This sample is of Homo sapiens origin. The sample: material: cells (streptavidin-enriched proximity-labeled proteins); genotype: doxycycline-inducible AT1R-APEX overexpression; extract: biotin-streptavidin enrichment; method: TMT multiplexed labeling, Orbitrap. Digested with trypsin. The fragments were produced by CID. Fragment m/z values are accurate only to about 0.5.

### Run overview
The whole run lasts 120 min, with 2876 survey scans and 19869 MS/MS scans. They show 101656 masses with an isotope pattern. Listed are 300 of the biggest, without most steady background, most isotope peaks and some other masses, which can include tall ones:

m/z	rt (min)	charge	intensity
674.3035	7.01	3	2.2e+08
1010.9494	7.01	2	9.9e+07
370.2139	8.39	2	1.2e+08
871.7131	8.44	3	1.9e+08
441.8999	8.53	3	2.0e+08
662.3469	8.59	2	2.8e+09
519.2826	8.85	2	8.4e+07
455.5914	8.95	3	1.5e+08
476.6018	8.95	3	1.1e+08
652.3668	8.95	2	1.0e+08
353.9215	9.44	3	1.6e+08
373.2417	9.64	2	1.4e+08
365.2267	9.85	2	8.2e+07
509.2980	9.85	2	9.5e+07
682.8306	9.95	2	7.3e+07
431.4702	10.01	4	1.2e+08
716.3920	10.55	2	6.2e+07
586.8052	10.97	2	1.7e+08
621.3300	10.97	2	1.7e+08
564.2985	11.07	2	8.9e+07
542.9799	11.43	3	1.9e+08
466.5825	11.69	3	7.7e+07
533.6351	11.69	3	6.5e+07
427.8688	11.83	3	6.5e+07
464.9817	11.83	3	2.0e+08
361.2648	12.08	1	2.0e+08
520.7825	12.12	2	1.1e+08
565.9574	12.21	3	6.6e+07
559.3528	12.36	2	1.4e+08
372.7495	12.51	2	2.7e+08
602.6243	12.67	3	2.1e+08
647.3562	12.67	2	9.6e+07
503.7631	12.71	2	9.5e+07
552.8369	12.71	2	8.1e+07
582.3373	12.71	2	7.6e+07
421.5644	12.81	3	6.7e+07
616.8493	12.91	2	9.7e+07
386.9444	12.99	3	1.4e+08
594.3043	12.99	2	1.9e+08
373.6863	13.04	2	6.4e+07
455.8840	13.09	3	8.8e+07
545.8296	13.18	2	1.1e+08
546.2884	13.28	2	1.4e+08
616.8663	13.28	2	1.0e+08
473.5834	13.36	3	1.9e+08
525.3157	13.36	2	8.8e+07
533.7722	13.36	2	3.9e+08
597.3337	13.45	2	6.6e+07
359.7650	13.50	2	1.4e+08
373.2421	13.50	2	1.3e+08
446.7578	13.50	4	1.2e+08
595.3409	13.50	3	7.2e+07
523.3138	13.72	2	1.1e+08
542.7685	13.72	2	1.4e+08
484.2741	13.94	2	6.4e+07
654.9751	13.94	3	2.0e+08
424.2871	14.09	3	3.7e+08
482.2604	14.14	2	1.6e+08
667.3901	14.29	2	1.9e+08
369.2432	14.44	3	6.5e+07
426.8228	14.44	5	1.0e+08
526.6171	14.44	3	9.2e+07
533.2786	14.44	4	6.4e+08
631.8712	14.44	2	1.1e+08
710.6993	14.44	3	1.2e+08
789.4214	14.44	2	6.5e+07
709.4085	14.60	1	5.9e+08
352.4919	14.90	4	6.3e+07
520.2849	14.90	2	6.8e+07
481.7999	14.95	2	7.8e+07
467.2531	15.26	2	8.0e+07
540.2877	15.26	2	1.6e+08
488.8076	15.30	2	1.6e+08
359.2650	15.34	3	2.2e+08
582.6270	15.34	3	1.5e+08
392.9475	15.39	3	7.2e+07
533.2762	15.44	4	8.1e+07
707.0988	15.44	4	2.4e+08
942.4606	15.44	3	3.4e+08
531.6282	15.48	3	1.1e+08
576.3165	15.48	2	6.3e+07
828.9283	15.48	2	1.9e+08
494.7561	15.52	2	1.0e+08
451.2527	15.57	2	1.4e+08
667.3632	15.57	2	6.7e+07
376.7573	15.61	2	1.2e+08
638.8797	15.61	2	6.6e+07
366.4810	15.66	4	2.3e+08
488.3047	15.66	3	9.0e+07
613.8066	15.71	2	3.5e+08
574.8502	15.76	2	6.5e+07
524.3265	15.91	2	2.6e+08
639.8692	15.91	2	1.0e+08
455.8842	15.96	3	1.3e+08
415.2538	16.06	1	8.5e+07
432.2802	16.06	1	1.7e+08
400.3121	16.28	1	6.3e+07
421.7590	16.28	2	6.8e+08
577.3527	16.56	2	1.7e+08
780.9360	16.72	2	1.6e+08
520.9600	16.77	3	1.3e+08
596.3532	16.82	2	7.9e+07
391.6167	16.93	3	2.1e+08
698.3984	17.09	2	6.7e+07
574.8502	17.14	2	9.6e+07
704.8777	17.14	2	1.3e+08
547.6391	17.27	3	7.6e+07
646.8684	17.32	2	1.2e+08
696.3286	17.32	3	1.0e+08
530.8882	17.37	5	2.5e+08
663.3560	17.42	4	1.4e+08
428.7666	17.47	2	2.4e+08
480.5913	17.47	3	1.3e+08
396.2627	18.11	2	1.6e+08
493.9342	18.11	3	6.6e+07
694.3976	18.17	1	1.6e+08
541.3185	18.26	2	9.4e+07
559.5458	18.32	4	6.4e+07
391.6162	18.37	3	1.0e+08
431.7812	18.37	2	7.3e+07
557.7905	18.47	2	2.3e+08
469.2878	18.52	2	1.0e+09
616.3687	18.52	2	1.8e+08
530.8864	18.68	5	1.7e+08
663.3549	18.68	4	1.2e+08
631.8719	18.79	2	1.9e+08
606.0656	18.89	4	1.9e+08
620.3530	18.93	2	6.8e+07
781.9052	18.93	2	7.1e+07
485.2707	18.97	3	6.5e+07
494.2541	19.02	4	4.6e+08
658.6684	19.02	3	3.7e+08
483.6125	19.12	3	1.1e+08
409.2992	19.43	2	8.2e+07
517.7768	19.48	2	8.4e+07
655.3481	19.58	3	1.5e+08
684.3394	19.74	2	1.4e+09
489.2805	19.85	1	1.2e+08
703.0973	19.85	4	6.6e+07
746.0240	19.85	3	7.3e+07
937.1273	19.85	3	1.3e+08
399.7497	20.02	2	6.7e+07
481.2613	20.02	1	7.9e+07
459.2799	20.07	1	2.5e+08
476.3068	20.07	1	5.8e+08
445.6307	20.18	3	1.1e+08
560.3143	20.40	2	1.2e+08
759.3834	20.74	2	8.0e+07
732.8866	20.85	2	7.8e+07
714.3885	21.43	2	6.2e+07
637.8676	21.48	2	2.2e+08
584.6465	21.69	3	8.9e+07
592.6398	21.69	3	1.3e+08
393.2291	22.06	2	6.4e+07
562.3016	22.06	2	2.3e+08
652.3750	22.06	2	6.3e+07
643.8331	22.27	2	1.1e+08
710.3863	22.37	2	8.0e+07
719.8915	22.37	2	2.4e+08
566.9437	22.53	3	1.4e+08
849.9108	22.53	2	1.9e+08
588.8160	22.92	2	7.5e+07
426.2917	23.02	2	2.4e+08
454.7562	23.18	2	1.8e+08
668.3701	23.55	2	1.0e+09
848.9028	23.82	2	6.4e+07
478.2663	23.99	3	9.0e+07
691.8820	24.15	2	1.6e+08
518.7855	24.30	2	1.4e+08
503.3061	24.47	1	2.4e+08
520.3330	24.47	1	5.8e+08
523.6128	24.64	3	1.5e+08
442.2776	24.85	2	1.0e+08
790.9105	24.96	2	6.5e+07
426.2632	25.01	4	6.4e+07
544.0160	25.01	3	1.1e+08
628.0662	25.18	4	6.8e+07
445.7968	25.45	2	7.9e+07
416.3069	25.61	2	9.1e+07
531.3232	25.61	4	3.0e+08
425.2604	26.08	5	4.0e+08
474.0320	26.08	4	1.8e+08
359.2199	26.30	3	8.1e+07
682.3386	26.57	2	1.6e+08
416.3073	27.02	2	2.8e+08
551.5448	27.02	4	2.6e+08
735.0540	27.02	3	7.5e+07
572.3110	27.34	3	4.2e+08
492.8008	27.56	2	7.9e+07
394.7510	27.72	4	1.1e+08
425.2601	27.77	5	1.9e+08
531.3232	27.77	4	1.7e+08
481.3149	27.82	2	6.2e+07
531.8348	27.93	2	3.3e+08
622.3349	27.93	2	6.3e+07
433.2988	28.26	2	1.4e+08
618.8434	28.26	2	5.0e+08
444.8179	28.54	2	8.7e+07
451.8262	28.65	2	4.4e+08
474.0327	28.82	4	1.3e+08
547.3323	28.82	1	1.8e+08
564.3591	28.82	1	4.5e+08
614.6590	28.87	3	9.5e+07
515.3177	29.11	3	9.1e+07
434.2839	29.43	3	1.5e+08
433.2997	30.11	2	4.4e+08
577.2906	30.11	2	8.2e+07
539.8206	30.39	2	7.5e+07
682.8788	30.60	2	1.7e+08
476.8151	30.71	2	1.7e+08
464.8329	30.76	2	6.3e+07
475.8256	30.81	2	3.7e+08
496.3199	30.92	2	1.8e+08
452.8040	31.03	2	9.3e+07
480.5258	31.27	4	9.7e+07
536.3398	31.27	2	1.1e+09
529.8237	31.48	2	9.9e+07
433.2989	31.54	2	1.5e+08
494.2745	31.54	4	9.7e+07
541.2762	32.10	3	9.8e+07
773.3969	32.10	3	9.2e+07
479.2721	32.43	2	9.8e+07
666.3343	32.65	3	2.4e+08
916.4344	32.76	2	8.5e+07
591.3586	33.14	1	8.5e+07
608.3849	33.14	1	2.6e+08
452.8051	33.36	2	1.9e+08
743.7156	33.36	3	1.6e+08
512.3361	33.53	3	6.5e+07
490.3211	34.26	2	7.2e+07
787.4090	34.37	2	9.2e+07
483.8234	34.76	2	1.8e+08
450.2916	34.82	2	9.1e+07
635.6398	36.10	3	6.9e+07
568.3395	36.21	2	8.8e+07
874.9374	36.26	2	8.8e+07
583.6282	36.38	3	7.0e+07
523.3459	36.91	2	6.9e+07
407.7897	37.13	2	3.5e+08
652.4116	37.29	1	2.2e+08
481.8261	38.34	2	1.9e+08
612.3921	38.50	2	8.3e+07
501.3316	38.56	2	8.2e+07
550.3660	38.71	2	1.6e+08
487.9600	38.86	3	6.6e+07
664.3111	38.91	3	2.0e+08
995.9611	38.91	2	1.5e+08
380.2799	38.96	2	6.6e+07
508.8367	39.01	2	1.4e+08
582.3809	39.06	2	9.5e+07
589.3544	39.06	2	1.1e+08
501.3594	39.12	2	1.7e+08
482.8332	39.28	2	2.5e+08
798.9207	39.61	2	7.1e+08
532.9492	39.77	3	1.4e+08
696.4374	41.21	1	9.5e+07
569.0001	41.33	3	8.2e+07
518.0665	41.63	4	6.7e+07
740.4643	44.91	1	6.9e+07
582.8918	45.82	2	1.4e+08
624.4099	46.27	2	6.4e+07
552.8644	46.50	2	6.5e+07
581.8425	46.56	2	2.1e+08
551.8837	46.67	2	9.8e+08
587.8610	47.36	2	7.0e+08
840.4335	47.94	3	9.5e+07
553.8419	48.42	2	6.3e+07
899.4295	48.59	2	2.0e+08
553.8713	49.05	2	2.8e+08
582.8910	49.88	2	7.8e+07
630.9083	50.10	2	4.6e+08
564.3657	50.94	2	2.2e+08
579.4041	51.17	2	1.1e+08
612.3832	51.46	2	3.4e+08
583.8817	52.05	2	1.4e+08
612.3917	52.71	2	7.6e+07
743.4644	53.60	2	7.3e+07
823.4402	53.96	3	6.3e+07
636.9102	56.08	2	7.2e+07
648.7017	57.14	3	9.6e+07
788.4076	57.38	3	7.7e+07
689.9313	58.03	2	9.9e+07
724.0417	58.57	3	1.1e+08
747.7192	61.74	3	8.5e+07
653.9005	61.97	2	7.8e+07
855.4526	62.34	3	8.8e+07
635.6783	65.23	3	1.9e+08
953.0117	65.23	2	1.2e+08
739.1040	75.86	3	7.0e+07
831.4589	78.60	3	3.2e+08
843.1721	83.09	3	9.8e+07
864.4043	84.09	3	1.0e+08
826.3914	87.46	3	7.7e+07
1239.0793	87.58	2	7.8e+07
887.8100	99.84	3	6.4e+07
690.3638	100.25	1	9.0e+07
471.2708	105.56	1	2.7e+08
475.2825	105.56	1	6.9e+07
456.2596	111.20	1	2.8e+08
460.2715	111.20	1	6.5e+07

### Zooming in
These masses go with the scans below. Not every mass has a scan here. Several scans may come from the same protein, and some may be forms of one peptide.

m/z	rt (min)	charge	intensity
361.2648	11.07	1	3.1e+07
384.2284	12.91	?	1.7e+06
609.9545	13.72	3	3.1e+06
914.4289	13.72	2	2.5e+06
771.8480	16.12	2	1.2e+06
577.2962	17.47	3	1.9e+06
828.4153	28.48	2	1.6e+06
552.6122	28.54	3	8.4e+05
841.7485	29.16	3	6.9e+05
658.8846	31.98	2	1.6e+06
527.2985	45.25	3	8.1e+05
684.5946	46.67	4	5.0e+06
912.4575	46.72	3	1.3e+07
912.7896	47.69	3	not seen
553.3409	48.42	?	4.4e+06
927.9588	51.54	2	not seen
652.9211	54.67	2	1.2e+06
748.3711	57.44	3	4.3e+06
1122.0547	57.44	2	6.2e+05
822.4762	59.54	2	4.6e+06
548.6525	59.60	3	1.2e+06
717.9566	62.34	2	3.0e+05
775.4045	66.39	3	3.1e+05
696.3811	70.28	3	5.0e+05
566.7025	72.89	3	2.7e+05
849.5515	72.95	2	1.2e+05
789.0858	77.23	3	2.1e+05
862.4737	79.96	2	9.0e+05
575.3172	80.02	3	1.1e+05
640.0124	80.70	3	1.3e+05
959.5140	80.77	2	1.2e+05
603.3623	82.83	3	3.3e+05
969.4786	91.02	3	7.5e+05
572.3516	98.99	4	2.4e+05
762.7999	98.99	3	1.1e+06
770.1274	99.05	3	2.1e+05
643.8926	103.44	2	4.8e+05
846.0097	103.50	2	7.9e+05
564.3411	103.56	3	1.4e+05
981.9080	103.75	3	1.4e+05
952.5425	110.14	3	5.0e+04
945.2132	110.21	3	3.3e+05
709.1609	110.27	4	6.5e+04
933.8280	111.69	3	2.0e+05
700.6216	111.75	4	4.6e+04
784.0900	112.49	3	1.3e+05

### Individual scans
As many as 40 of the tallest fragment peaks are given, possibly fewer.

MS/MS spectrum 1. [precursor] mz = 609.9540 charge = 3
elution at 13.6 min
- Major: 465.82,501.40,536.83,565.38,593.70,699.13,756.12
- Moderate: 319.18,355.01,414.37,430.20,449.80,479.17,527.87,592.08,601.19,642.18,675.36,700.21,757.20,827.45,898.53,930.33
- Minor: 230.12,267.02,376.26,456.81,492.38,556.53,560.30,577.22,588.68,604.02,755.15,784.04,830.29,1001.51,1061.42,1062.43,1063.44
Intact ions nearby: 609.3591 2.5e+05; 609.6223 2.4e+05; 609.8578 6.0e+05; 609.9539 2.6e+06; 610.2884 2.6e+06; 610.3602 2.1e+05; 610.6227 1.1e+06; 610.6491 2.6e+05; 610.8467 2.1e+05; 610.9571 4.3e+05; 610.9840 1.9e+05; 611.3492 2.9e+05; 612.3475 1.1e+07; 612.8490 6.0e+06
Annotated peaks: 319.18 [y3+], 479.17 [y4+], 642.18 [y5+], 699.13 [y6+], 414.37 [y8++], 898.53 [y9+], 449.80 [y9++], 430.20 [b2+], 930.33 [b7+], 465.82 [b7++], 1001.51 [b8+], 501.40 [b8++], 536.83 [b9++], 565.38 [b10++], 593.70 [b11++], 675.36 [b12++], 755.15 [b13++], 784.04 [b14++], 492.38 [b8-H2O++], 527.87 [b9-H2O++], 756.12 [y7+ or y15++], 827.45 [b15++ or y8+], 604.02 [parent-H2O+++], 700.21 [y6+ iso1]
Matches:
- (tmt)-SIEDQGAAAGGYC(cam)GSR (0.99)
From: Neutral amino acid transporter B(0) (SLC1A5, Q15758)

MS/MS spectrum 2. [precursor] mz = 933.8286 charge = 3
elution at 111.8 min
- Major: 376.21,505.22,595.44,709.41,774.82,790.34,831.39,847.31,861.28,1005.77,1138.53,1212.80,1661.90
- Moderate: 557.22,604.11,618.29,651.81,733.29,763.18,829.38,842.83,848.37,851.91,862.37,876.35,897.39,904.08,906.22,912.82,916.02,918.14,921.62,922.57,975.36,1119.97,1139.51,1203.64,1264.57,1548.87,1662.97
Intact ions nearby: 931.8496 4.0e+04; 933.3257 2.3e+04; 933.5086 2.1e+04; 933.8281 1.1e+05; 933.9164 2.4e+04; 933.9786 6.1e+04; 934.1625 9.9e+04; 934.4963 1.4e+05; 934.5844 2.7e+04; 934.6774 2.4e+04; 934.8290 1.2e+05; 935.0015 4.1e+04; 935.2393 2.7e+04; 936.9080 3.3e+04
Annotated peaks: 376.21 [y1+], 505.22 [y2+], 618.29 [y3+], 733.29 [y4+], 790.34 [y5+], 847.31 [y6+], 975.36 [y7+], 1138.53 [y8+], 861.28 [b6+], 595.44 [b9++], 651.81 [b10++], 709.41 [b11++], 774.82 [b12++], 1661.90 [b13+], 831.39 [b13++], 912.82 [b14++], 1005.77 [b16++], 1212.80 [b20++], 829.38 [y6-H2O+], 904.08 [b14-H2O++], 1203.64 [b20-H2O++], 848.37 [y6+ iso1], 1139.51 [y8+ iso1], 1662.97 [b13+ iso1]
Matches:
- (tmt)-SGTTWVSQILDMIYQGGDLEK(tmt) (0.99)
From: Sulfotransferase 1A1 (SULT1A1, P50225) (or a close relative)

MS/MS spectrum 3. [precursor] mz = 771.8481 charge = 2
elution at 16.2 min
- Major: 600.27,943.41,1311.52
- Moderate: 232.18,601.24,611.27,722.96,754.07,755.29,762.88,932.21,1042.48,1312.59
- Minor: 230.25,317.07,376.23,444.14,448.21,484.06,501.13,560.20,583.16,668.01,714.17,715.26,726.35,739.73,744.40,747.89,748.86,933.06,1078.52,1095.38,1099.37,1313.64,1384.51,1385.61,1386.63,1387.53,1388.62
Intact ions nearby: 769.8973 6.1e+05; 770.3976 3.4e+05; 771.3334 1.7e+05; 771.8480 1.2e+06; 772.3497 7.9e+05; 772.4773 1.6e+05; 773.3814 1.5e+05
Annotated peaks: 232.18 [y2+], 444.14 [y4+], 501.13 [y5+], 600.27 [y6+], 932.21 [y9+], 1095.38 [y10+], 317.07 [b1+], 448.21 [b2+], 611.27 [b3+], 943.41 [b6+], 1042.48 [b7+], 1099.37 [b8+], 1311.52 [b10+], 484.06 [y5-NH3+], 1078.52 [y10-NH3+], 762.88 [parent-H2O++], 601.24 [y6+ iso1], 933.06 [y9+ iso1], 1312.59 [b10+ iso1]
Matches:
- (tmt)-SMYGC(cam)DVGPDGR (0.99)
From: HLA class I histocompatibility antigen, B alpha chain (HLA-B, P01889)

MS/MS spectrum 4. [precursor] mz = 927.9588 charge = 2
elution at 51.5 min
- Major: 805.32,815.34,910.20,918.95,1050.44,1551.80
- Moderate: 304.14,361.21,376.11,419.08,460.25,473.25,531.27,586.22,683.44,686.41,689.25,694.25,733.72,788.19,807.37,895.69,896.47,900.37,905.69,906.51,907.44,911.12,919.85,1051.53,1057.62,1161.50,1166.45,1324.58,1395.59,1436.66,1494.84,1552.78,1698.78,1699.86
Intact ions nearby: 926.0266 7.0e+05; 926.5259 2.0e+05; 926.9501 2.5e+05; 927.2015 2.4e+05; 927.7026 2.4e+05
Annotated peaks: 304.14 [y2+], 419.08 [y3+], 805.32 [y7+], 1161.50 [y10+], 1324.58 [y11+], 1395.59 [y12+], 1494.84 [y13+], 361.21 [b1+], 460.25 [b2+], 531.27 [b3+], 694.25 [b4+], 807.37 [b5+], 1050.44 [b7+], 1436.66 [b11+], 1551.80 [b12+], 689.25 [y12-H2O++], 918.95 [parent-H2O++], 1051.53 [b7+ iso1], 1552.78 [b12+ iso1]
Matches:
- (tmt)-MVAYLQDSALDDER (0.99)
From: GRB10-interacting GYF protein 2 (GIGYF2, Q6Y7W6)

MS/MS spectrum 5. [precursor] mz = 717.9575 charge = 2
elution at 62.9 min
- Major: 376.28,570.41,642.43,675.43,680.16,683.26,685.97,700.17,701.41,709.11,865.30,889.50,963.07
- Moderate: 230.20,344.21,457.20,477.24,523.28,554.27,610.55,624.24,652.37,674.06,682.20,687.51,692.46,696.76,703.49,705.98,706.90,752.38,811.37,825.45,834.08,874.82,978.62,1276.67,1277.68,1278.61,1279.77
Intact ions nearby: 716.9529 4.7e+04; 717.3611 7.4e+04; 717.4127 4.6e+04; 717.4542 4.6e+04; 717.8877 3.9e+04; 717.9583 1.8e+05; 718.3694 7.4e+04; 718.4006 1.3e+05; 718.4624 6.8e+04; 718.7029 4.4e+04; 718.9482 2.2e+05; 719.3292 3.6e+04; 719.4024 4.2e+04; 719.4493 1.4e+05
Annotated peaks: 376.28 [y1+], 523.28 [y2+], 624.24 [y3+], 752.38 [y4+], 865.30 [y5+], 978.62 [y6+], 344.21 [b1+], 457.20 [b2+], 570.41 [b3+], 683.26 [b4+], 811.37 [b5+], 709.11 [parent-H2O++]
Matches:
- (tmt)-NLILQTFK(tmt) (0.99)
From: Programmed cell death protein 10 (PDCD10, Q9BUL8)

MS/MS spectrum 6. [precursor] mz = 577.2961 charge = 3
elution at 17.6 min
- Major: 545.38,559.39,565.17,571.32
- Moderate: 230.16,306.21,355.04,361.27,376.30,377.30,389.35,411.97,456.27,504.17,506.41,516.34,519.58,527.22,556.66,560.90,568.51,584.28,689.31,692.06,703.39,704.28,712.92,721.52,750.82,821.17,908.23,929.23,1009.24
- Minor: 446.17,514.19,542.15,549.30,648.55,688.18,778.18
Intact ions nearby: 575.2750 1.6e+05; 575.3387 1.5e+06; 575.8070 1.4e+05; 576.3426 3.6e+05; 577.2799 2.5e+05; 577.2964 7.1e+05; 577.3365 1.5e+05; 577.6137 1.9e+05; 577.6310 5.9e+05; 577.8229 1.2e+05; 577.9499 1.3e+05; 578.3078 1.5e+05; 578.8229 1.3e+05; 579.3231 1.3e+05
Annotated peaks: 306.21 [y2+], 692.06 [y5+], 821.17 [y6+], 908.23 [y7+], 1009.24 [y8+], 456.27 [b2+], 584.28 [b3+], 721.52 [b4+], 361.27 [b4++], 411.97 [b5++], 519.58 [b7++], 648.55 [b9++], 712.92 [b10++], 778.18 [b11++], 703.39 [b4-H2O+], 571.32 [parent-H2O+++]
Matches:
- (tmt)-LLQHTSEQEEMR (0.99)
From: Protein transport protein Sec16A (SEC16A, O15027)

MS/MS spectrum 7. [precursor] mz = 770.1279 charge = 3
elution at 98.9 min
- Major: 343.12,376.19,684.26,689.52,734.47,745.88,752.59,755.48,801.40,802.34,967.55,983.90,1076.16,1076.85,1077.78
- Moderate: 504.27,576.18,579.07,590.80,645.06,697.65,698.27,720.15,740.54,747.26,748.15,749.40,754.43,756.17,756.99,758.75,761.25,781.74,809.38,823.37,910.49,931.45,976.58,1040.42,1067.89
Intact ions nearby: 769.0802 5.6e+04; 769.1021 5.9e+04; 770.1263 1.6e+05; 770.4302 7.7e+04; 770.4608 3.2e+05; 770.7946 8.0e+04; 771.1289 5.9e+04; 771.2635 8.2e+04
Annotated peaks: no assignments
Matches: unidentified

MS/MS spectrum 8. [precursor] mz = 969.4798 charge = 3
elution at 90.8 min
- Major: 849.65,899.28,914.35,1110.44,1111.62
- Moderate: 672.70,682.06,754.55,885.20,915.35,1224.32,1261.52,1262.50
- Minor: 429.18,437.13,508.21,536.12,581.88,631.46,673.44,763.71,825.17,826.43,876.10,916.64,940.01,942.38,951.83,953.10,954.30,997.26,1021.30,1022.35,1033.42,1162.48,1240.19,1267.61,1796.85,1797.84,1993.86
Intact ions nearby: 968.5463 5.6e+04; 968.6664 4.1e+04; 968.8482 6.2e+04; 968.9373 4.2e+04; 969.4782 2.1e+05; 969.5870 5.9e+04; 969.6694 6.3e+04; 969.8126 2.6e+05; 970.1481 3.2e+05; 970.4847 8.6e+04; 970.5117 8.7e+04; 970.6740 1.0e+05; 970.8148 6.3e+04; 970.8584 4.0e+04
Annotated peaks: 429.18 [y4+], 673.44 [y6+], 914.35 [y9+], 1110.44 [y11+], 1033.42 [b7+], 1162.48 [b8+], 581.88 [b8++], 1261.52 [b9+], 849.65 [b13++], 1796.85 [b14+], 899.28 [b14++], 672.70 [b10-H2O++], 915.35 [y9+ iso1]
Matches:
- (tmt)-EEGPYEVEVTYDGVPVPGSPFPLEA (0.90)
From: Filamin-A (FLNA, P21333)

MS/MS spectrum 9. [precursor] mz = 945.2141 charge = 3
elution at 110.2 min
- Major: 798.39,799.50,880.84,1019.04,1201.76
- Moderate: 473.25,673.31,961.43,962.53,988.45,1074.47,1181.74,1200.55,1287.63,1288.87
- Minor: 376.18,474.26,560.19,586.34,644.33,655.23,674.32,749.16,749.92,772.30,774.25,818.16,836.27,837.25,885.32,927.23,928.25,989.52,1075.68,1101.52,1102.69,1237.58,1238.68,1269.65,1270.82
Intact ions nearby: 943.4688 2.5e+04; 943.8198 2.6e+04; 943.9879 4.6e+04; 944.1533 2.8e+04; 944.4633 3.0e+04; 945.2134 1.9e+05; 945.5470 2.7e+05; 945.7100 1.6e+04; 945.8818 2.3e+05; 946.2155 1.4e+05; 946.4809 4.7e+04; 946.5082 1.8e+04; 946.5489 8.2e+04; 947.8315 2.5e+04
Annotated peaks: 376.18 [y1+], 473.25 [y2+], 586.34 [y3+], 798.39 [y5+], 961.43 [y6+], 1074.47 [y7+], 1237.58 [y8+], 474.26 [b2+], 988.45 [b7+], 1101.52 [b8+], 1200.55 [b9+], 1287.63 [b10+], 644.33 [b10++], 880.84 [b14++], 1019.04 [b16++], 1269.65 [b10-H2O+], 962.53 [y6+ iso1], 989.52 [b7+ iso1], 1102.69 [b8+ iso1], 1270.82 [b10-H2O+ iso1]
Matches:
- (tmt)-IMDATNILVSPLVYLYPDIPK(tmt) (0.99)
From: Signal transducer and activator of transcription 3 (STAT3, P40763)

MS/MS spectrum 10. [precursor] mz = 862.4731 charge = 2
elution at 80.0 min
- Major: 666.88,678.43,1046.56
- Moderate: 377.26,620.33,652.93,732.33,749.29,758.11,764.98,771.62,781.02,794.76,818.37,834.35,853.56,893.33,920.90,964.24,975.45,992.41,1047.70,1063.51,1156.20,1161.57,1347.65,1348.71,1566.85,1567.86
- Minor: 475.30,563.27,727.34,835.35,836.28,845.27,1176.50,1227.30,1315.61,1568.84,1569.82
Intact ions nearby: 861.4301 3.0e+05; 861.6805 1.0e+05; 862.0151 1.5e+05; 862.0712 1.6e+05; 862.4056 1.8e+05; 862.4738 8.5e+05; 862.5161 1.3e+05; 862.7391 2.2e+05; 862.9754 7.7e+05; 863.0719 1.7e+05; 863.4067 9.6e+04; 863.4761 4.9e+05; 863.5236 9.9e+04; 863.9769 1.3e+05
Annotated peaks: 732.33 [y6+], 975.45 [y9+], 1046.56 [y10+], 1161.57 [y11+], 1347.65 [y12+], 377.26 [b1+], 563.27 [b2+], 678.43 [b3+], 749.29 [b4+], 893.33 [b6+], 992.41 [b7+], 1063.51 [b8+], 1176.50 [b9+], 666.88 [b10++], 818.37 [b5-H2O+], 1315.61 [b10-NH3+], 853.56 [parent-H2O++], 1047.70 [y10+ iso1], 1348.71 [y12+ iso1]
Matches:
- (tmt)-FWDASGVALRPLY (0.99)
From: Lethal(2) giant larvae protein homolog 1 (LLGL1, Q15334)

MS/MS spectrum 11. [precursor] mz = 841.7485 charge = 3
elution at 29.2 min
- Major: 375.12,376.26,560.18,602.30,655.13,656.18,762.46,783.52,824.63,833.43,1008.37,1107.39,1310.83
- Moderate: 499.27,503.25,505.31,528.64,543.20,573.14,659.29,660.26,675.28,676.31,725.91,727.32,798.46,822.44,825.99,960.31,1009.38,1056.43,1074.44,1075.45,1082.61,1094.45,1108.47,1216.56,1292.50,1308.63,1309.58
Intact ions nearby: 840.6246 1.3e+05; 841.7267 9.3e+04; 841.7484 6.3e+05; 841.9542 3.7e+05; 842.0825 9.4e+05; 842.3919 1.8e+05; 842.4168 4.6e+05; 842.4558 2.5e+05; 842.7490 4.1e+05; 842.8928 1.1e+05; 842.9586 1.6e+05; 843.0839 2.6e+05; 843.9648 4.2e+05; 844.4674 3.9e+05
Annotated peaks: 499.27 [y4+], 1074.44 [y9+], 1308.63 [y11+], 655.13 [y11++], 543.20 [b3+], 656.18 [b4+], 727.32 [b5+], 1056.43 [y9-H2O+]
Matches:
- (tmt)-NAQLAEQAC(cam)PHDVEMTPVQR (0.55)
- none of these (0.45)
From: Lethal(2) giant larvae protein homolog 1 (LLGL1, Q15334), if the peptide is right

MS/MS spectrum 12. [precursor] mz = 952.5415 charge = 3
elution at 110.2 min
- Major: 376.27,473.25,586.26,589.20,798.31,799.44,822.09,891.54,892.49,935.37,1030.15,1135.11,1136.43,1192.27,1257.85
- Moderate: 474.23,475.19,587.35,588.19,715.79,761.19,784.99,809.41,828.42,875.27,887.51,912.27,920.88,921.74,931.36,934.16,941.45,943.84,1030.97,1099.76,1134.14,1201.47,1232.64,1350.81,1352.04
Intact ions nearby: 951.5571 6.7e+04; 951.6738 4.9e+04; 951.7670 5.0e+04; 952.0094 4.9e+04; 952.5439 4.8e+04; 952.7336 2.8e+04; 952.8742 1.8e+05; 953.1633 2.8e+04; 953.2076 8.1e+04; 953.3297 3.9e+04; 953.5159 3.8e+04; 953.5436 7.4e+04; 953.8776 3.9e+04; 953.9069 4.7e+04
Relative to scan 9, the neutral mass is about 21.98 Da heavier. Shared peaks include scan 9's y1+, y2+ and y3+.
Annotated peaks: 376.27 [y1+], 473.25 [y2+], 586.26 [y3+], 784.99 [y11++], 828.42 [y12++], 934.16 [y14++], 1134.14 [y18++], 589.20 [b3+], 761.19 [b5+], 875.27 [b6+], 799.44 [b13++], 1192.27 [b19++]
Matches:
- (tmt)-IMDATNILVSPLVYLYPDIPK(tmt) with a sodium ion in place of a proton (+21.982 Da); the site is not settled (0.90)
From: Signal transducer and activator of transcription 3 (STAT3, P40763)

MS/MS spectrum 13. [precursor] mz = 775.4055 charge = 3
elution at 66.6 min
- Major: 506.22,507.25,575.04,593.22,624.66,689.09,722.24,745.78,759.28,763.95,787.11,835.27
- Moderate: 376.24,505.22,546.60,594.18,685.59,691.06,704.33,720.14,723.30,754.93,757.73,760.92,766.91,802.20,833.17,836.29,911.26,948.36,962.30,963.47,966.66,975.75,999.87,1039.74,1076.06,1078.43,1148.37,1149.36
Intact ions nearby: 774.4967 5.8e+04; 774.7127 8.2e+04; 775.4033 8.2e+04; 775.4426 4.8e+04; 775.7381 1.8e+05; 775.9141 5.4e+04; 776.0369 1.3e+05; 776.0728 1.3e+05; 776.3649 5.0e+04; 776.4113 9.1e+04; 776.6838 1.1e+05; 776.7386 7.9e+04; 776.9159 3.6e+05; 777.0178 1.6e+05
Annotated peaks: 506.22 [y4+], 593.22 [y5+], 722.24 [y6+], 835.27 [y7+], 948.36 [y8+], 720.14 [b4+], 833.17 [b5+], 962.30 [b6+], 1148.37 [b8+], 624.66 [b9++], 689.09 [b10++], 745.78 [b11++], 802.20 [b12++], 507.25 [y4+ iso1], 594.18 [y5+ iso1], 723.30 [y6+ iso1], 963.47 [b6+ iso1]
Matches:
- (tmt)-TYPELEEGVELLESPPHR (0.99)
From: Rho guanine nucleotide exchange factor TIAM1 (TIAM1, Q13009)

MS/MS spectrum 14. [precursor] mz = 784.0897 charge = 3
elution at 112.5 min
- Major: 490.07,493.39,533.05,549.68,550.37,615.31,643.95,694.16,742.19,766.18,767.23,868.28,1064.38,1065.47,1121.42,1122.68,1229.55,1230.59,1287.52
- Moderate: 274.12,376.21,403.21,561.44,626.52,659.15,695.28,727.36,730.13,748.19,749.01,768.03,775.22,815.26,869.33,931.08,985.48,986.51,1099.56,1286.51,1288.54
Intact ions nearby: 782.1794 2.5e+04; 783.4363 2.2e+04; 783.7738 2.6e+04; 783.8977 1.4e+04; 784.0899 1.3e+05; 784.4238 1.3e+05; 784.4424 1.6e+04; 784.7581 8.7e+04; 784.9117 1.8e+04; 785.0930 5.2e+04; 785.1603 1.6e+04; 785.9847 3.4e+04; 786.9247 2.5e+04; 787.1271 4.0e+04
Annotated peaks: 274.12 [y2+], 403.21 [y3+], 490.07 [y4+], 694.16 [y6+], 868.28 [y8+], 1064.38 [y10+], 533.05 [y10++], 1121.42 [y11+], 561.44 [y11++], 626.52 [y12++], 748.19 [y14++], 727.36 [b5+], 985.48 [b7+], 1229.55 [b9+], 1286.51 [b10+], 643.95 [b10++], 742.19 [b12++], 931.08 [b16++], 695.28 [y6+ iso1], 869.33 [y8+ iso1]
Matches:
- (tmt)-LASILEELMGPVSSGFSEVR (0.99)
From: Protein Niban 1 (NIBAN1, Q9BZQ8)

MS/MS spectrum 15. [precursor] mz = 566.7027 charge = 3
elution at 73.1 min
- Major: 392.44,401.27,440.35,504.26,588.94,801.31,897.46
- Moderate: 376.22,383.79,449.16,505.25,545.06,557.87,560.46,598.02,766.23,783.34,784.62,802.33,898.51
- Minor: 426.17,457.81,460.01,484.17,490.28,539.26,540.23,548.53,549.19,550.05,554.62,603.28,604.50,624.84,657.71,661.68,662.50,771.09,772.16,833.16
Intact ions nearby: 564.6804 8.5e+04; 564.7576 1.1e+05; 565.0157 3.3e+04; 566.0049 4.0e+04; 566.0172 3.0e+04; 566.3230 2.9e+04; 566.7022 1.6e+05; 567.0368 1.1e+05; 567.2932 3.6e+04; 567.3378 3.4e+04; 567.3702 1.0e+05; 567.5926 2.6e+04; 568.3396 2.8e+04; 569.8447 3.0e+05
Annotated peaks: 376.22 [y1+], 504.26 [y2+], 603.28 [y3+], 801.31 [y5+], 401.27 [y5++], 457.81 [y6++], 784.62 [b5+], 897.46 [b6+], 548.53 [b8++], 598.02 [b9++], 383.79 [b5-H2O++], 440.35 [b6-H2O++], 588.94 [b9-H2O++], 392.44 [b5++ or y5-H2O++], 505.25 [y2+ iso1], 802.33 [y5+ iso1], 898.51 [b6+ iso1]
Matches:
- (tmt)-LVQITLPTVQK(tmt) (0.99)
From: Protein Niban 1 (NIBAN1, Q9BZQ8)

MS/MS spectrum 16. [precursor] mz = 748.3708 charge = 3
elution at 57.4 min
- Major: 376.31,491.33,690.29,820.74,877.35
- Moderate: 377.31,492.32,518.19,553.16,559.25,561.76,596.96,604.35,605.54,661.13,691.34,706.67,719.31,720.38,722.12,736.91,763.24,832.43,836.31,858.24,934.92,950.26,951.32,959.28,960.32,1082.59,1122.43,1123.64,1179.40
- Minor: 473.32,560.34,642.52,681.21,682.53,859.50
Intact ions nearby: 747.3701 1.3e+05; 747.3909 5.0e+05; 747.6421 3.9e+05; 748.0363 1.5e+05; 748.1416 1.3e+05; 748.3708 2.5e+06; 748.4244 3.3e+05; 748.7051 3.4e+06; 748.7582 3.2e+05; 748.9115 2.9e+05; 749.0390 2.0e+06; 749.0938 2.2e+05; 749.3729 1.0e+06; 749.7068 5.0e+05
Annotated peaks: 376.31 [y1+], 491.33 [y2+], 604.35 [y3+], 719.31 [y4+], 832.43 [y5+], 950.26 [y14++], 559.25 [b3+], 690.29 [b4+], 858.24 [b6+], 959.28 [b7+], 1122.43 [b8+], 706.67 [b10++], 763.24 [b11++], 820.74 [b12++], 877.35 [b13++], 934.92 [b14++], 473.32 [y2-H2O+], 561.76 [b8++ or y7++], 377.31 [y1+ iso1], 492.32 [y2+ iso1], 560.34 [b3+ iso1], 605.54 [y3+ iso1], 691.34 [b4+ iso1], 720.38 [y4+ iso1]
Matches:
- (tmt)-DDVMPATYC(cam)EIDLDK(tmt) (0.99)
From: Transmembrane 9 superfamily member 3 (TM9SF3, Q9HD45)

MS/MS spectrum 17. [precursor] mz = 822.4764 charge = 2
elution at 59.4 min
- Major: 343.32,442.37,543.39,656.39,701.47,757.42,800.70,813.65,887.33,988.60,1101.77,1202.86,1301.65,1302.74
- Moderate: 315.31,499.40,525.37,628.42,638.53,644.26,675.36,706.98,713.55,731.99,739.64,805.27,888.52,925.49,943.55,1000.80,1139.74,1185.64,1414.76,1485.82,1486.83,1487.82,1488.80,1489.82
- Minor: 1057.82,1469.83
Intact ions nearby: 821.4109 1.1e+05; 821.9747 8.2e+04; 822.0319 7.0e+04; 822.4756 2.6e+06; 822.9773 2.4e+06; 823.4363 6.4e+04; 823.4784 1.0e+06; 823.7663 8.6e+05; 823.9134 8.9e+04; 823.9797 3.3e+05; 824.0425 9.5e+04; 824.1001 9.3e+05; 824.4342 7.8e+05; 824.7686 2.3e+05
Annotated peaks: 644.26 [y6+], 701.47 [y7+], 887.33 [y8+], 988.60 [y9+], 1101.77 [y10+], 1202.86 [y11+], 1301.65 [y12+], 343.32 [b1+], 442.37 [b2+], 543.39 [b3+], 656.39 [b4+], 757.42 [b5+], 943.55 [b6+], 1000.80 [b7+], 1057.82 [b8+], 1185.64 [b9+], 1469.83 [b12+], 525.37 [b3-H2O+], 638.53 [b4-H2O+], 739.64 [b5-H2O+], 925.49 [b6-H2O+], 315.31 [a1+], 628.42 [a4+], 813.65 [parent-H2O++], 888.52 [y8+ iso1], 1302.74 [y12+ iso1]
Matches:
- (tmt)-IVTITWGGQNIGR (0.99)
From: Filamin-A (FLNA, P21333)

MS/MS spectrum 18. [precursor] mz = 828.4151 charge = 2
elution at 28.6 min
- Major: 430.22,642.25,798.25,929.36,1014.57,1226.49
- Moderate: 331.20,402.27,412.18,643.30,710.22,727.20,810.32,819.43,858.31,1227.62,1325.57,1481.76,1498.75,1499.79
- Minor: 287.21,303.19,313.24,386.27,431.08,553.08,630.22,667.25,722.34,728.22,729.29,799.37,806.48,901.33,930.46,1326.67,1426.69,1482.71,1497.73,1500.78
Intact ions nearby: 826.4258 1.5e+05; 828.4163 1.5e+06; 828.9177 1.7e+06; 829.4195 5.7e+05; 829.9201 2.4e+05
Annotated peaks: 630.22 [y5+], 727.20 [y6+], 798.25 [y7+], 1014.57 [y9+], 1226.49 [y11+], 1325.57 [y12+], 331.20 [b1+], 430.22 [b2+], 642.25 [b4+], 858.31 [b6+], 929.36 [b7+], 1481.76 [b12+], 710.22 [y6-NH3+], 412.18 [b2-H2O+], 303.19 [a1+], 402.27 [a2+], 901.33 [a7+], 819.43 [parent-H2O++], 431.08 [b2+ iso1], 643.30 [b4+ iso1], 728.22 [y6+ iso1], 799.37 [y7+ iso1], 930.46 [b7+ iso1], 1227.62 [y11+ iso1], 1326.67 [y12+ iso1], 1482.71 [b12+ iso1]
Matches:
- (tmt)-TVPDSEAPPGWDR (0.99)
From: Protein transport protein Sec16A (SEC16A, O15027)

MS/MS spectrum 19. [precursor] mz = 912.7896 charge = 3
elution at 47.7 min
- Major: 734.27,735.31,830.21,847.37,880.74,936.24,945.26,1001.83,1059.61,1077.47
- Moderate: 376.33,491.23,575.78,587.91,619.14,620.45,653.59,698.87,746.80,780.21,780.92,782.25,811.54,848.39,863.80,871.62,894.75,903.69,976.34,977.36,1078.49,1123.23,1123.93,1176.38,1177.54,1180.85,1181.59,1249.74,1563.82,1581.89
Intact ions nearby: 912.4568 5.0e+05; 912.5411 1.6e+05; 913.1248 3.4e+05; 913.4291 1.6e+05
Annotated peaks: 376.33 [y1+], 491.23 [y2+], 734.27 [y4+], 847.37 [y5+], 976.34 [y6+], 1077.47 [y7+], 1176.38 [y8+], 936.24 [y13++], 698.87 [b11++], 780.21 [b12++], 830.21 [b13++], 880.74 [b14++], 945.26 [b15++], 1001.83 [b16++], 1123.23 [b18++], 1180.85 [b19++], 619.14 [y3+ or b10++], 848.39 [y5+ iso1], 977.36 [y6+ iso1], 1177.54 [y8+ iso1]
Matches:
- (tmt)-VHSPSGALEEC(cam)YVTEIDQDK(tmt) with an M+1 precursor (0.40)
- (tmt)-VHSPSGALEEC(cam)YVTEIDQ(deam)DK(tmt) (0.20)
- none of these (0.40)
A deamidated peptide is hard to tell from a heavier isotope of the unmodified one.
From: Filamin-A (FLNA, P21333), if the peptide is right

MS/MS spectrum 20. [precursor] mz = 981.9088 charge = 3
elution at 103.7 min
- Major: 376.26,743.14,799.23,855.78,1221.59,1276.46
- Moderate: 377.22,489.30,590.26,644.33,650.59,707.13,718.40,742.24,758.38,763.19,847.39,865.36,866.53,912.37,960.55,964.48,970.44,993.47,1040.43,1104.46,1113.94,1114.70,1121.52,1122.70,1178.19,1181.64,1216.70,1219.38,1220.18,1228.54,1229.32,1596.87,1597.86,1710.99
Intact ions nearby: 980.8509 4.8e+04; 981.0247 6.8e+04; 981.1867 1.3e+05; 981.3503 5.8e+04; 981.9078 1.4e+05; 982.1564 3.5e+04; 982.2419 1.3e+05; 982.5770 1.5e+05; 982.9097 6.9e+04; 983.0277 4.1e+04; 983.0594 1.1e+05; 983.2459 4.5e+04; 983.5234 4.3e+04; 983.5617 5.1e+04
Annotated peaks: 376.26 [y1+], 489.30 [y2+], 590.26 [y3+], 718.40 [y4+], 865.36 [y5+], 993.47 [y6+], 1121.52 [y7+], 707.13 [b11++], 742.24 [b12++], 1596.87 [b13+], 799.23 [b13++], 855.78 [b14++], 912.37 [b15++], 1040.43 [b17++], 1113.94 [b18++], 1228.54 [b20++], 847.39 [y5-H2O+], 1216.70 [y8-H2O+], 1219.38 [b20-H2O++], 1104.46 [y7-NH3+ or b18-H2O++], 1221.59 [y19-H2O++ or y19-NH3++], 377.22 [y1+ iso1], 866.53 [y5+ iso1], 1122.70 [y7+ iso1], 1597.86 [b13+ iso1]
Matches:
- (tmt)-AALSSQQQQQLALLLQQFQTLK(tmt) (0.90)
From: GRB10-interacting GYF protein 2 (GIGYF2, Q6Y7W6)

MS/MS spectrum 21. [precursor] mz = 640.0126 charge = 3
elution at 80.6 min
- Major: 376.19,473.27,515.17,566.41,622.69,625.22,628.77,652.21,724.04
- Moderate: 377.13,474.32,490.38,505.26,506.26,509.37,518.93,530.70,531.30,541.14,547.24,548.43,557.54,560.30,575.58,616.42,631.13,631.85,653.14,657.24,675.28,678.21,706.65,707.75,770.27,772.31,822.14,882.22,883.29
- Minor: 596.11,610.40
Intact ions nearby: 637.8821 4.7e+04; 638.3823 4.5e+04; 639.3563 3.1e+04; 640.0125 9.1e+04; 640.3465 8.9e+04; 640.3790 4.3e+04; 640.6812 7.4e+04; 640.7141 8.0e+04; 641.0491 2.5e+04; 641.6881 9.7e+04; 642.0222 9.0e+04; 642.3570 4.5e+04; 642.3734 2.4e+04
Annotated peaks: 376.19 [y1+], 505.26 [y2+], 652.21 [y3+], 518.93 [y7++], 882.22 [b5+], 490.38 [b6++], 506.26 [y2+ iso1]
Matches:
- (tmt)-FC(cam)LMTPTSVFEK(tmt) (0.90)
From: Kelch-like protein 15 (KLHL15, Q96M94)

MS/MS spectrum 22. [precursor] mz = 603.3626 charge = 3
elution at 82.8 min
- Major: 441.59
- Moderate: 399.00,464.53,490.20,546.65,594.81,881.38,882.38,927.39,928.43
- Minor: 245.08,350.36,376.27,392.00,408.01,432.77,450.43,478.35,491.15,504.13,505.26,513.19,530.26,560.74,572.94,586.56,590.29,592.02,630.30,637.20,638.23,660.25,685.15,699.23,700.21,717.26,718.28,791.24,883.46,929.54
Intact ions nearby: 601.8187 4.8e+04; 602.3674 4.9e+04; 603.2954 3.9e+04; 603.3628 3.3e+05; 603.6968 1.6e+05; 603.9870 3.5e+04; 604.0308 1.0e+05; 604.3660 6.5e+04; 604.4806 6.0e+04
Annotated peaks: 376.27 [y1+], 490.20 [y2+], 637.20 [y3+], 881.38 [y5+], 441.59 [y5++], 546.65 [y7++], 630.30 [b4+], 717.26 [b5+], 927.39 [b7+], 464.53 [b7++], 699.23 [b5-H2O+], 399.00 [b6-H2O++ or b6-NH3++], 491.15 [y2+ iso1], 638.23 [y3+ iso1], 718.28 [b5+ iso1]
Matches:
- (tmt)-SITVSPIPFFNK(tmt) (0.99)
From: Auxilin (DNAJC6, O75061)

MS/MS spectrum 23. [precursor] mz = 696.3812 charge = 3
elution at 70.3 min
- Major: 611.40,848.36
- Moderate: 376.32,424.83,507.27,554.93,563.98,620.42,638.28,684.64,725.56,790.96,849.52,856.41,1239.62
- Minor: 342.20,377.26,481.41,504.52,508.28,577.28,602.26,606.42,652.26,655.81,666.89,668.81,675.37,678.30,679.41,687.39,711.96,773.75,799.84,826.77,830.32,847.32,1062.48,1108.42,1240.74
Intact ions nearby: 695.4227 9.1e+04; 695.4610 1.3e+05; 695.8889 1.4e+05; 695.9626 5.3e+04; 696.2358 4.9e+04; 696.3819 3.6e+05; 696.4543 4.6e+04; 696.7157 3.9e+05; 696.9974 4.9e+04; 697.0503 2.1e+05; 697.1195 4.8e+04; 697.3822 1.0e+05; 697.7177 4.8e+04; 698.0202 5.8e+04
Annotated peaks: 376.32 [y1+], 507.27 [y2+], 638.28 [y3+], 848.36 [y5+], 424.83 [y5++], 481.41 [y6++], 1062.48 [y7+], 606.42 [b4+], 563.98 [b10++], 1239.62 [b11+], 620.42 [b11++], 668.81 [b12++], 725.56 [b13++], 790.96 [b14++], 856.41 [b15++], 675.37 [b5-H2O+], 1108.42 [b10-H2O+], 554.93 [b10-H2O++], 377.26 [y1+ iso1], 508.28 [y2+ iso1], 849.52 [y5+ iso1], 1240.74 [b11+ iso1]
Matches:
- (tmt)-AFGTSSSSATLPLMMK(tmt) (0.90)
From: Neutral amino acid transporter B(0) (SLC1A5, Q15758)

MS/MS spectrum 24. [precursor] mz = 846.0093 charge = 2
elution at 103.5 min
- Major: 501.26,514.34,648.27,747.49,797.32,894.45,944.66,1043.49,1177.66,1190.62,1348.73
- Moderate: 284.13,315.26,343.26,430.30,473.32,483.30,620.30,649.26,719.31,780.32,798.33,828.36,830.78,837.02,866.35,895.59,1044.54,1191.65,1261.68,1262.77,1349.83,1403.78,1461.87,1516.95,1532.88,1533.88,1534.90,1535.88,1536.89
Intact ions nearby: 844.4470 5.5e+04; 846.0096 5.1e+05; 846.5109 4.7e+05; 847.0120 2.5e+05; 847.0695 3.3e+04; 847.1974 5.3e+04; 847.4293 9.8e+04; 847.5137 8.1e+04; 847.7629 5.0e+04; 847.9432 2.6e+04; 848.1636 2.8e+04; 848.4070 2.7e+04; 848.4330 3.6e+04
Annotated peaks: 514.34 [y4+], 797.32 [y7+], 944.66 [y8+], 1043.49 [y9+], 1190.62 [y10+], 1261.68 [y11+], 1348.73 [y12+], 343.26 [b1+], 430.30 [b2+], 501.26 [b3+], 648.27 [b4+], 747.49 [b5+], 894.45 [b6+], 1177.66 [b9+], 1403.78 [b11+], 1516.95 [b12+], 780.32 [y7-NH3+], 483.30 [b3-H2O+], 315.26 [a1+], 473.32 [a3+], 620.30 [a4+], 719.31 [a5+], 837.02 [parent-H2O++], 649.26 [b4+ iso1], 798.33 [y7+ iso1], 895.59 [b6+ iso1], 1044.54 [y9+ iso1], 1191.65 [y10+ iso1], 1262.77 [y11+ iso1], 1349.83 [y12+ iso1]
Matches:
- (tmt)-LSAFVFPGELLLR (0.99)
From: Neutral amino acid transporter B(0) (SLC1A5, Q15758)

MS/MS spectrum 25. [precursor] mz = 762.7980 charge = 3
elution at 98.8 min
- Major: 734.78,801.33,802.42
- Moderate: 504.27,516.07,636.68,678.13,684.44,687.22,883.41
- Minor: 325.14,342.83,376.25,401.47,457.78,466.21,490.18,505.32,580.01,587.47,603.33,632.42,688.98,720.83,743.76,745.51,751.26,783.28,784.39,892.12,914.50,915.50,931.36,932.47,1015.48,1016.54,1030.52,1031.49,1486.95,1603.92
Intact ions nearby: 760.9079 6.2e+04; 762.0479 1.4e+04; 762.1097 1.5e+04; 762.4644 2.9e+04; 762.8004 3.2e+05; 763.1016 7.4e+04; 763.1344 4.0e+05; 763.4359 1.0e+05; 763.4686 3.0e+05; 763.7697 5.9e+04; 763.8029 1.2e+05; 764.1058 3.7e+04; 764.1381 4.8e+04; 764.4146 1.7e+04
Relative to scan 15, this peptide measures about 588.29 Da heavier. Shared peaks include that scan's y1+, y2+, y3+, y5+ and y5++. Moved by the same mass, divided by the ion's charge: that scan's b9++ to 892.12 (b14++ here).
Annotated peaks: 376.25 [y1+], 504.27 [y2+], 603.33 [y3+], 801.33 [y5+], 401.47 [y5++], 1015.48 [y7+], 734.78 [y11++], 490.18 [b2+], 931.36 [b6+], 1030.52 [b7+], 516.07 [b7++], 580.01 [b8++], 636.68 [b9++], 743.76 [b11++], 892.12 [b14++], 678.13 [y10++ or b10-H2O++], 687.22 [b10++ or y4-NH3+], 883.41 [b14-H2O++ or b14-NH3++], 505.32 [y2+ iso1]
Matches:
- (tmt)-IFQEALVQITLPTVQK(tmt) (0.99)
From: Protein Niban 1 (NIBAN1, Q9BZQ8)

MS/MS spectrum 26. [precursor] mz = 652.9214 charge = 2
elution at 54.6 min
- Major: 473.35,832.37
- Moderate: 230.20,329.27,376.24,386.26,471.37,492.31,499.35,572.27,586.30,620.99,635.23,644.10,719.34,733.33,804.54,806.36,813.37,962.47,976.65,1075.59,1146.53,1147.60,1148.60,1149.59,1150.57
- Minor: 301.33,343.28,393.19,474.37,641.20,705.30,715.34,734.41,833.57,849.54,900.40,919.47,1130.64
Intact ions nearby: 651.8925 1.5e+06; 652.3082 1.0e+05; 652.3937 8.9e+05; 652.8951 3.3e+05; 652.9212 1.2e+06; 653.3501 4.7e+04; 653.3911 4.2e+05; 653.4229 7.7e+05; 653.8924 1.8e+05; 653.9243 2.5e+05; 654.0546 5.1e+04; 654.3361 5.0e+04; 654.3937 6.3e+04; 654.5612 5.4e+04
Annotated peaks: 376.24 [y1+], 473.35 [y2+], 572.27 [y3+], 719.34 [y4+], 806.36 [y5+], 919.47 [y6+], 976.65 [y7+], 329.27 [b1+], 386.26 [b2+], 499.35 [b3+], 586.30 [b4+], 733.33 [b5+], 832.37 [b6+], 715.34 [b5-H2O+], 301.33 [a1+], 471.37 [a3+], 705.30 [a5+], 804.54 [a6+], 644.10 [parent-H2O++], 474.37 [y2+ iso1], 734.41 [b5+ iso1]
Matches:
- (tmt)-VGISFVPK(tmt) (0.99)
From: Filamin-A (FLNA, P21333)

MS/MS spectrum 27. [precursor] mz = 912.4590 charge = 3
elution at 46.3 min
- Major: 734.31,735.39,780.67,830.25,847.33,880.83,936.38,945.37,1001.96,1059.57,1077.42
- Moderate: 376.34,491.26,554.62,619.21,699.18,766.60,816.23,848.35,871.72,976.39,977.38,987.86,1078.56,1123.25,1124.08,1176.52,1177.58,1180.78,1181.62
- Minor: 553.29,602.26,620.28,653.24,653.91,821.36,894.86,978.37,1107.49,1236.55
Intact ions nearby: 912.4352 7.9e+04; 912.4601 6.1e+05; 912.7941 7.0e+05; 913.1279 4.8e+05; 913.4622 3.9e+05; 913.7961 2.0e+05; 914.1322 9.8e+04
Annotated peaks: 376.34 [y1+], 491.26 [y2+], 619.21 [y3+], 734.31 [y4+], 847.33 [y5+], 976.39 [y6+], 1077.42 [y7+], 1176.52 [y8+], 936.38 [y13++], 553.29 [b3+], 1107.49 [b9+], 554.62 [b9++], 1236.55 [b10+], 699.18 [b11++], 780.67 [b12++], 830.25 [b13++], 880.83 [b14++], 945.37 [b15++], 1001.96 [b16++], 1123.25 [b18++], 1180.78 [b19++], 602.26 [y3-NH3+], 620.28 [y3+ iso1], 848.35 [y5+ iso1], 977.38 [y6+ iso1], 1078.56 [y7+ iso1], 1177.58 [y8+ iso1]
Matches:
- (tmt)-VHSPSGALEEC(cam)YVTEIDQDK(tmt) (0.99)
From: Filamin-A (FLNA, P21333)

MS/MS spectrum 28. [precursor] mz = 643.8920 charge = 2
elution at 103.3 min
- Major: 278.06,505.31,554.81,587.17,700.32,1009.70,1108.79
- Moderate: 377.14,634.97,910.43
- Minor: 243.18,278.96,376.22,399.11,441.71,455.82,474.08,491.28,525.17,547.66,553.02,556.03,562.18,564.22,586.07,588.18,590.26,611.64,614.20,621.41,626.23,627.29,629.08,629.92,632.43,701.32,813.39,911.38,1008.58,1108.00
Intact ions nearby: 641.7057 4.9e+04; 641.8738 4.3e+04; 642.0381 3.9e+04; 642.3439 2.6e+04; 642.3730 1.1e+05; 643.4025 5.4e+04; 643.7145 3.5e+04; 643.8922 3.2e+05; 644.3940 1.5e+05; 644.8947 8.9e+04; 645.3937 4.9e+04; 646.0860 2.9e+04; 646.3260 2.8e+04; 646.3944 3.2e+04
Annotated peaks: 278.06 [y2+], 377.14 [y3+], 587.17 [y5+], 700.32 [y6+], 910.43 [b6+], 1009.70 [b7+], 1108.79 [b8+], 634.97 [parent-H2O++], 588.18 [y5+ iso1], 701.32 [y6+ iso1], 911.38 [b6+ iso1]
Matches:
- (tmt)-MIILPLVVC(cam) (0.99)
From: Neutral amino acid transporter B(0) (SLC1A5, Q15758) (or a close relative)

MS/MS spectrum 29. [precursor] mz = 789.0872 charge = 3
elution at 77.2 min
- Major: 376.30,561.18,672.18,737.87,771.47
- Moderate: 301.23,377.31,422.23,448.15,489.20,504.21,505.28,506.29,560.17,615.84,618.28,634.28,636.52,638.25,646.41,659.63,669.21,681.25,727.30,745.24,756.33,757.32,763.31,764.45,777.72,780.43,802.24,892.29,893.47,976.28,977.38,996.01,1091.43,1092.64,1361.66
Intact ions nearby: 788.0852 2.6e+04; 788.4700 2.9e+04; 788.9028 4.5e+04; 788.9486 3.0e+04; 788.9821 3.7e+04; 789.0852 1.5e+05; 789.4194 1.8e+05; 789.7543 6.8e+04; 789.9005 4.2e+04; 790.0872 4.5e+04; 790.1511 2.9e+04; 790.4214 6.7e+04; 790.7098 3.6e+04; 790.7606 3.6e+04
Annotated peaks: 376.30 [y1+], 505.28 [y2+], 634.28 [y3+], 763.31 [y4+], 892.29 [y5+], 638.25 [y9++], 976.28 [b6+], 1091.43 [b7+], 681.25 [b10++], 737.87 [b11++], 802.24 [b12++], 745.24 [y4-H2O+], 636.52 [b9-H2O++], 672.18 [b10-H2O++], 377.31 [y1+ iso1], 764.45 [y4+ iso1], 893.47 [y5+ iso1], 977.38 [b6+ iso1]
Matches:
- (tmt)-LYDLELDPTALEEEEK(tmt) (0.99)
From: Transmembrane channel-like protein 6 (TMC6, Q7Z403)

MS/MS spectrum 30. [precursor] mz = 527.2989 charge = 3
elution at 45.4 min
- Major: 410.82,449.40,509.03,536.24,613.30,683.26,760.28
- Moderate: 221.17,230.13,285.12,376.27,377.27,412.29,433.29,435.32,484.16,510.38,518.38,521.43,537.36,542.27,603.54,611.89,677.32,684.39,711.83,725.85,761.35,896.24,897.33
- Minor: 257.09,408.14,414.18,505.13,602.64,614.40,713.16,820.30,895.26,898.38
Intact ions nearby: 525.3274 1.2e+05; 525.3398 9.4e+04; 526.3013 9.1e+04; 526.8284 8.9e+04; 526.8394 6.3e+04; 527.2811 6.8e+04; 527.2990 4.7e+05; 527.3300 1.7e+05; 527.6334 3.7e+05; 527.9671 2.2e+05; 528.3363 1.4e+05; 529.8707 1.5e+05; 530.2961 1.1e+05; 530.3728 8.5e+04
Annotated peaks: 376.27 [y1+], 536.24 [y2+], 683.26 [y3+], 820.30 [y4+], 410.82 [y4++], 484.16 [y5++], 611.89 [y8++], 542.27 [b3+], 613.30 [b4+], 760.28 [b5+], 897.33 [b6+], 449.40 [b6++], 412.29 [b2-NH3+], 521.43 [parent-H2O+++], 377.27 [y1+ iso1], 537.36 [y2+ iso1], 614.40 [b4+ iso1], 684.39 [y3+ iso1], 761.35 [b5+ iso1], 898.38 [b6+ iso1]
Matches:
- (tmt)-QALAFHFC(cam)K(tmt) (0.99)
From: Ankyrin repeat domain-containing protein 50 (ANKRD50, Q9ULJ7)

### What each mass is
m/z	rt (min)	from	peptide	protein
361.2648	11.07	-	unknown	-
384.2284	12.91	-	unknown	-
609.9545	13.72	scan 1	(tmt)-SIEDQGAAAGGYC(cam)GSR	SLC1A5
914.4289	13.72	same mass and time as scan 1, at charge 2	(tmt)-SIEDQGAAAGGYC(cam)GSR	SLC1A5
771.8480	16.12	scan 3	(tmt)-SMYGC(cam)DVGPDGR	HLA-B
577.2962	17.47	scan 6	(tmt)-LLQHTSEQEEMR	SEC16A
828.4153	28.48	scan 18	(tmt)-TVPDSEAPPGWDR	SEC16A
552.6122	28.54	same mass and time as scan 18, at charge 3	(tmt)-TVPDSEAPPGWDR	SEC16A
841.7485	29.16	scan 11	(tmt)-NAQLAEQAC(cam)PHDVEMTPVQR (uncertain)	LLGL1, if the peptide is right
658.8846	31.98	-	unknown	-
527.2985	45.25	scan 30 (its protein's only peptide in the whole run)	(tmt)-QALAFHFC(cam)K(tmt)	ANKRD50 (rests on one peptide)
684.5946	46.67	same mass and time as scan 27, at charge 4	(tmt)-VHSPSGALEEC(cam)YVTEIDQDK(tmt)	FLNA
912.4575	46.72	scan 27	(tmt)-VHSPSGALEEC(cam)YVTEIDQDK(tmt)	FLNA
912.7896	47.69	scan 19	(tmt)-VHSPSGALEEC(cam)YVTEIDQDK(tmt) with an M+1 precursor (only a guess)	FLNA, if the peptide is right
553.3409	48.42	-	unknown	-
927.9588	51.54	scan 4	(tmt)-MVAYLQDSALDDER	GIGYF2
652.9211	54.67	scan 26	(tmt)-VGISFVPK(tmt)	FLNA
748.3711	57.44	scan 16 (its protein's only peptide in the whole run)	(tmt)-DDVMPATYC(cam)EIDLDK(tmt)	TM9SF3 (rests on one peptide)
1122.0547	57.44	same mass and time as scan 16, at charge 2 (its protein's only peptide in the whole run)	(tmt)-DDVMPATYC(cam)EIDLDK(tmt)	TM9SF3 (rests on one peptide)
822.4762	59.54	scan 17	(tmt)-IVTITWGGQNIGR	FLNA
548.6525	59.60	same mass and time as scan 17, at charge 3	(tmt)-IVTITWGGQNIGR	FLNA
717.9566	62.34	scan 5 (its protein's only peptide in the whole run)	(tmt)-NLILQTFK(tmt)	PDCD10 (rests on one peptide)
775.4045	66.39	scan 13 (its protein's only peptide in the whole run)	(tmt)-TYPELEEGVELLESPPHR	TIAM1 (rests on one peptide)
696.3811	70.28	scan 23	(tmt)-AFGTSSSSATLPLMMK(tmt)	SLC1A5
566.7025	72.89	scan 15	(tmt)-LVQITLPTVQK(tmt)	NIBAN1
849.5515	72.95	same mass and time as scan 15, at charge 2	(tmt)-LVQITLPTVQK(tmt)	NIBAN1
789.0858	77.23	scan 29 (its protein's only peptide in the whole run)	(tmt)-LYDLELDPTALEEEEK(tmt)	TMC6 (rests on one peptide)
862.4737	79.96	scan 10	(tmt)-FWDASGVALRPLY	LLGL1
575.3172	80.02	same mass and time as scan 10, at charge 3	(tmt)-FWDASGVALRPLY	LLGL1
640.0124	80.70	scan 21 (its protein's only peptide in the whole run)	(tmt)-FC(cam)LMTPTSVFEK(tmt)	KLHL15 (rests on one peptide)
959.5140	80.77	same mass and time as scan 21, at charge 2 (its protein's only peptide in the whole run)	(tmt)-FC(cam)LMTPTSVFEK(tmt)	KLHL15 (rests on one peptide)
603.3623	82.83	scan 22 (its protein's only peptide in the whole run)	(tmt)-SITVSPIPFFNK(tmt)	DNAJC6 (rests on one peptide)
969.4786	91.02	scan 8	(tmt)-EEGPYEVEVTYDGVPVPGSPFPLEA	FLNA
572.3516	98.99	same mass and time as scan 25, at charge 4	(tmt)-IFQEALVQITLPTVQK(tmt)	NIBAN1
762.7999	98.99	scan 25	(tmt)-IFQEALVQITLPTVQK(tmt)	NIBAN1
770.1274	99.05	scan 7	unknown	-
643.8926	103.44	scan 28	(tmt)-MIILPLVVC(cam)	SLC1A5 (or a close relative)
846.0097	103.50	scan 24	(tmt)-LSAFVFPGELLLR	SLC1A5
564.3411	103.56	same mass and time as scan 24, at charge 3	(tmt)-LSAFVFPGELLLR	SLC1A5
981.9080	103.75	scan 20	(tmt)-AALSSQQQQQLALLLQQFQTLK(tmt)	GIGYF2
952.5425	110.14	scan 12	(tmt)-IMDATNILVSPLVYLYPDIPK(tmt), carrying a sodium ion in place of a proton (+21.982 Da) at an undetermined site	STAT3
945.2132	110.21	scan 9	(tmt)-IMDATNILVSPLVYLYPDIPK(tmt)	STAT3
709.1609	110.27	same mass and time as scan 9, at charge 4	(tmt)-IMDATNILVSPLVYLYPDIPK(tmt)	STAT3
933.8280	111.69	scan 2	(tmt)-SGTTWVSQILDMIYQGGDLEK(tmt)	SULT1A1 (or a close relative)
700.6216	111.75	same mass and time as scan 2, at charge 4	(tmt)-SGTTWVSQILDMIYQGGDLEK(tmt)	SULT1A1 (or a close relative)
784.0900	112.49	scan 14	(tmt)-LASILEELMGPVSSGFSEVR	NIBAN1

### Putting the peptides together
- Scans 1, 23, 24 and 28: 4 peptides of Neutral amino acid transporter B(0) (SLC1A5, Q15758). These scans cover residues 27-42, 86-98, 102-110 and 347-362 of its 541 residues. 1 of the peptides could also come from a close relative.
- Scans 4 and 20: 2 peptides of GRB10-interacting GYF protein 2 (GIGYF2, Q6Y7W6). These scans cover residues 498-511 and 646-667 of its 1299 residues.
- Scans 6 and 18: 2 peptides of Protein transport protein Sec16A (SEC16A, O15027). These scans cover residues 1484-1495 and 2058-2070 of its 2357 residues.
- Scans 8, 17, 26 and 27: 4 peptides of Filamin-A (FLNA, P21333). These scans cover residues 551-563, 1037-1061, 2007-2014 and 2368-2387 of its 2647 residues. Scan 19 may belong here too.
- Scans 14, 15 and 25: 3 peptides of Protein Niban 1 (NIBAN1, Q9BZQ8). These scans cover residues 347-366 and 495-510 of its 928 residues.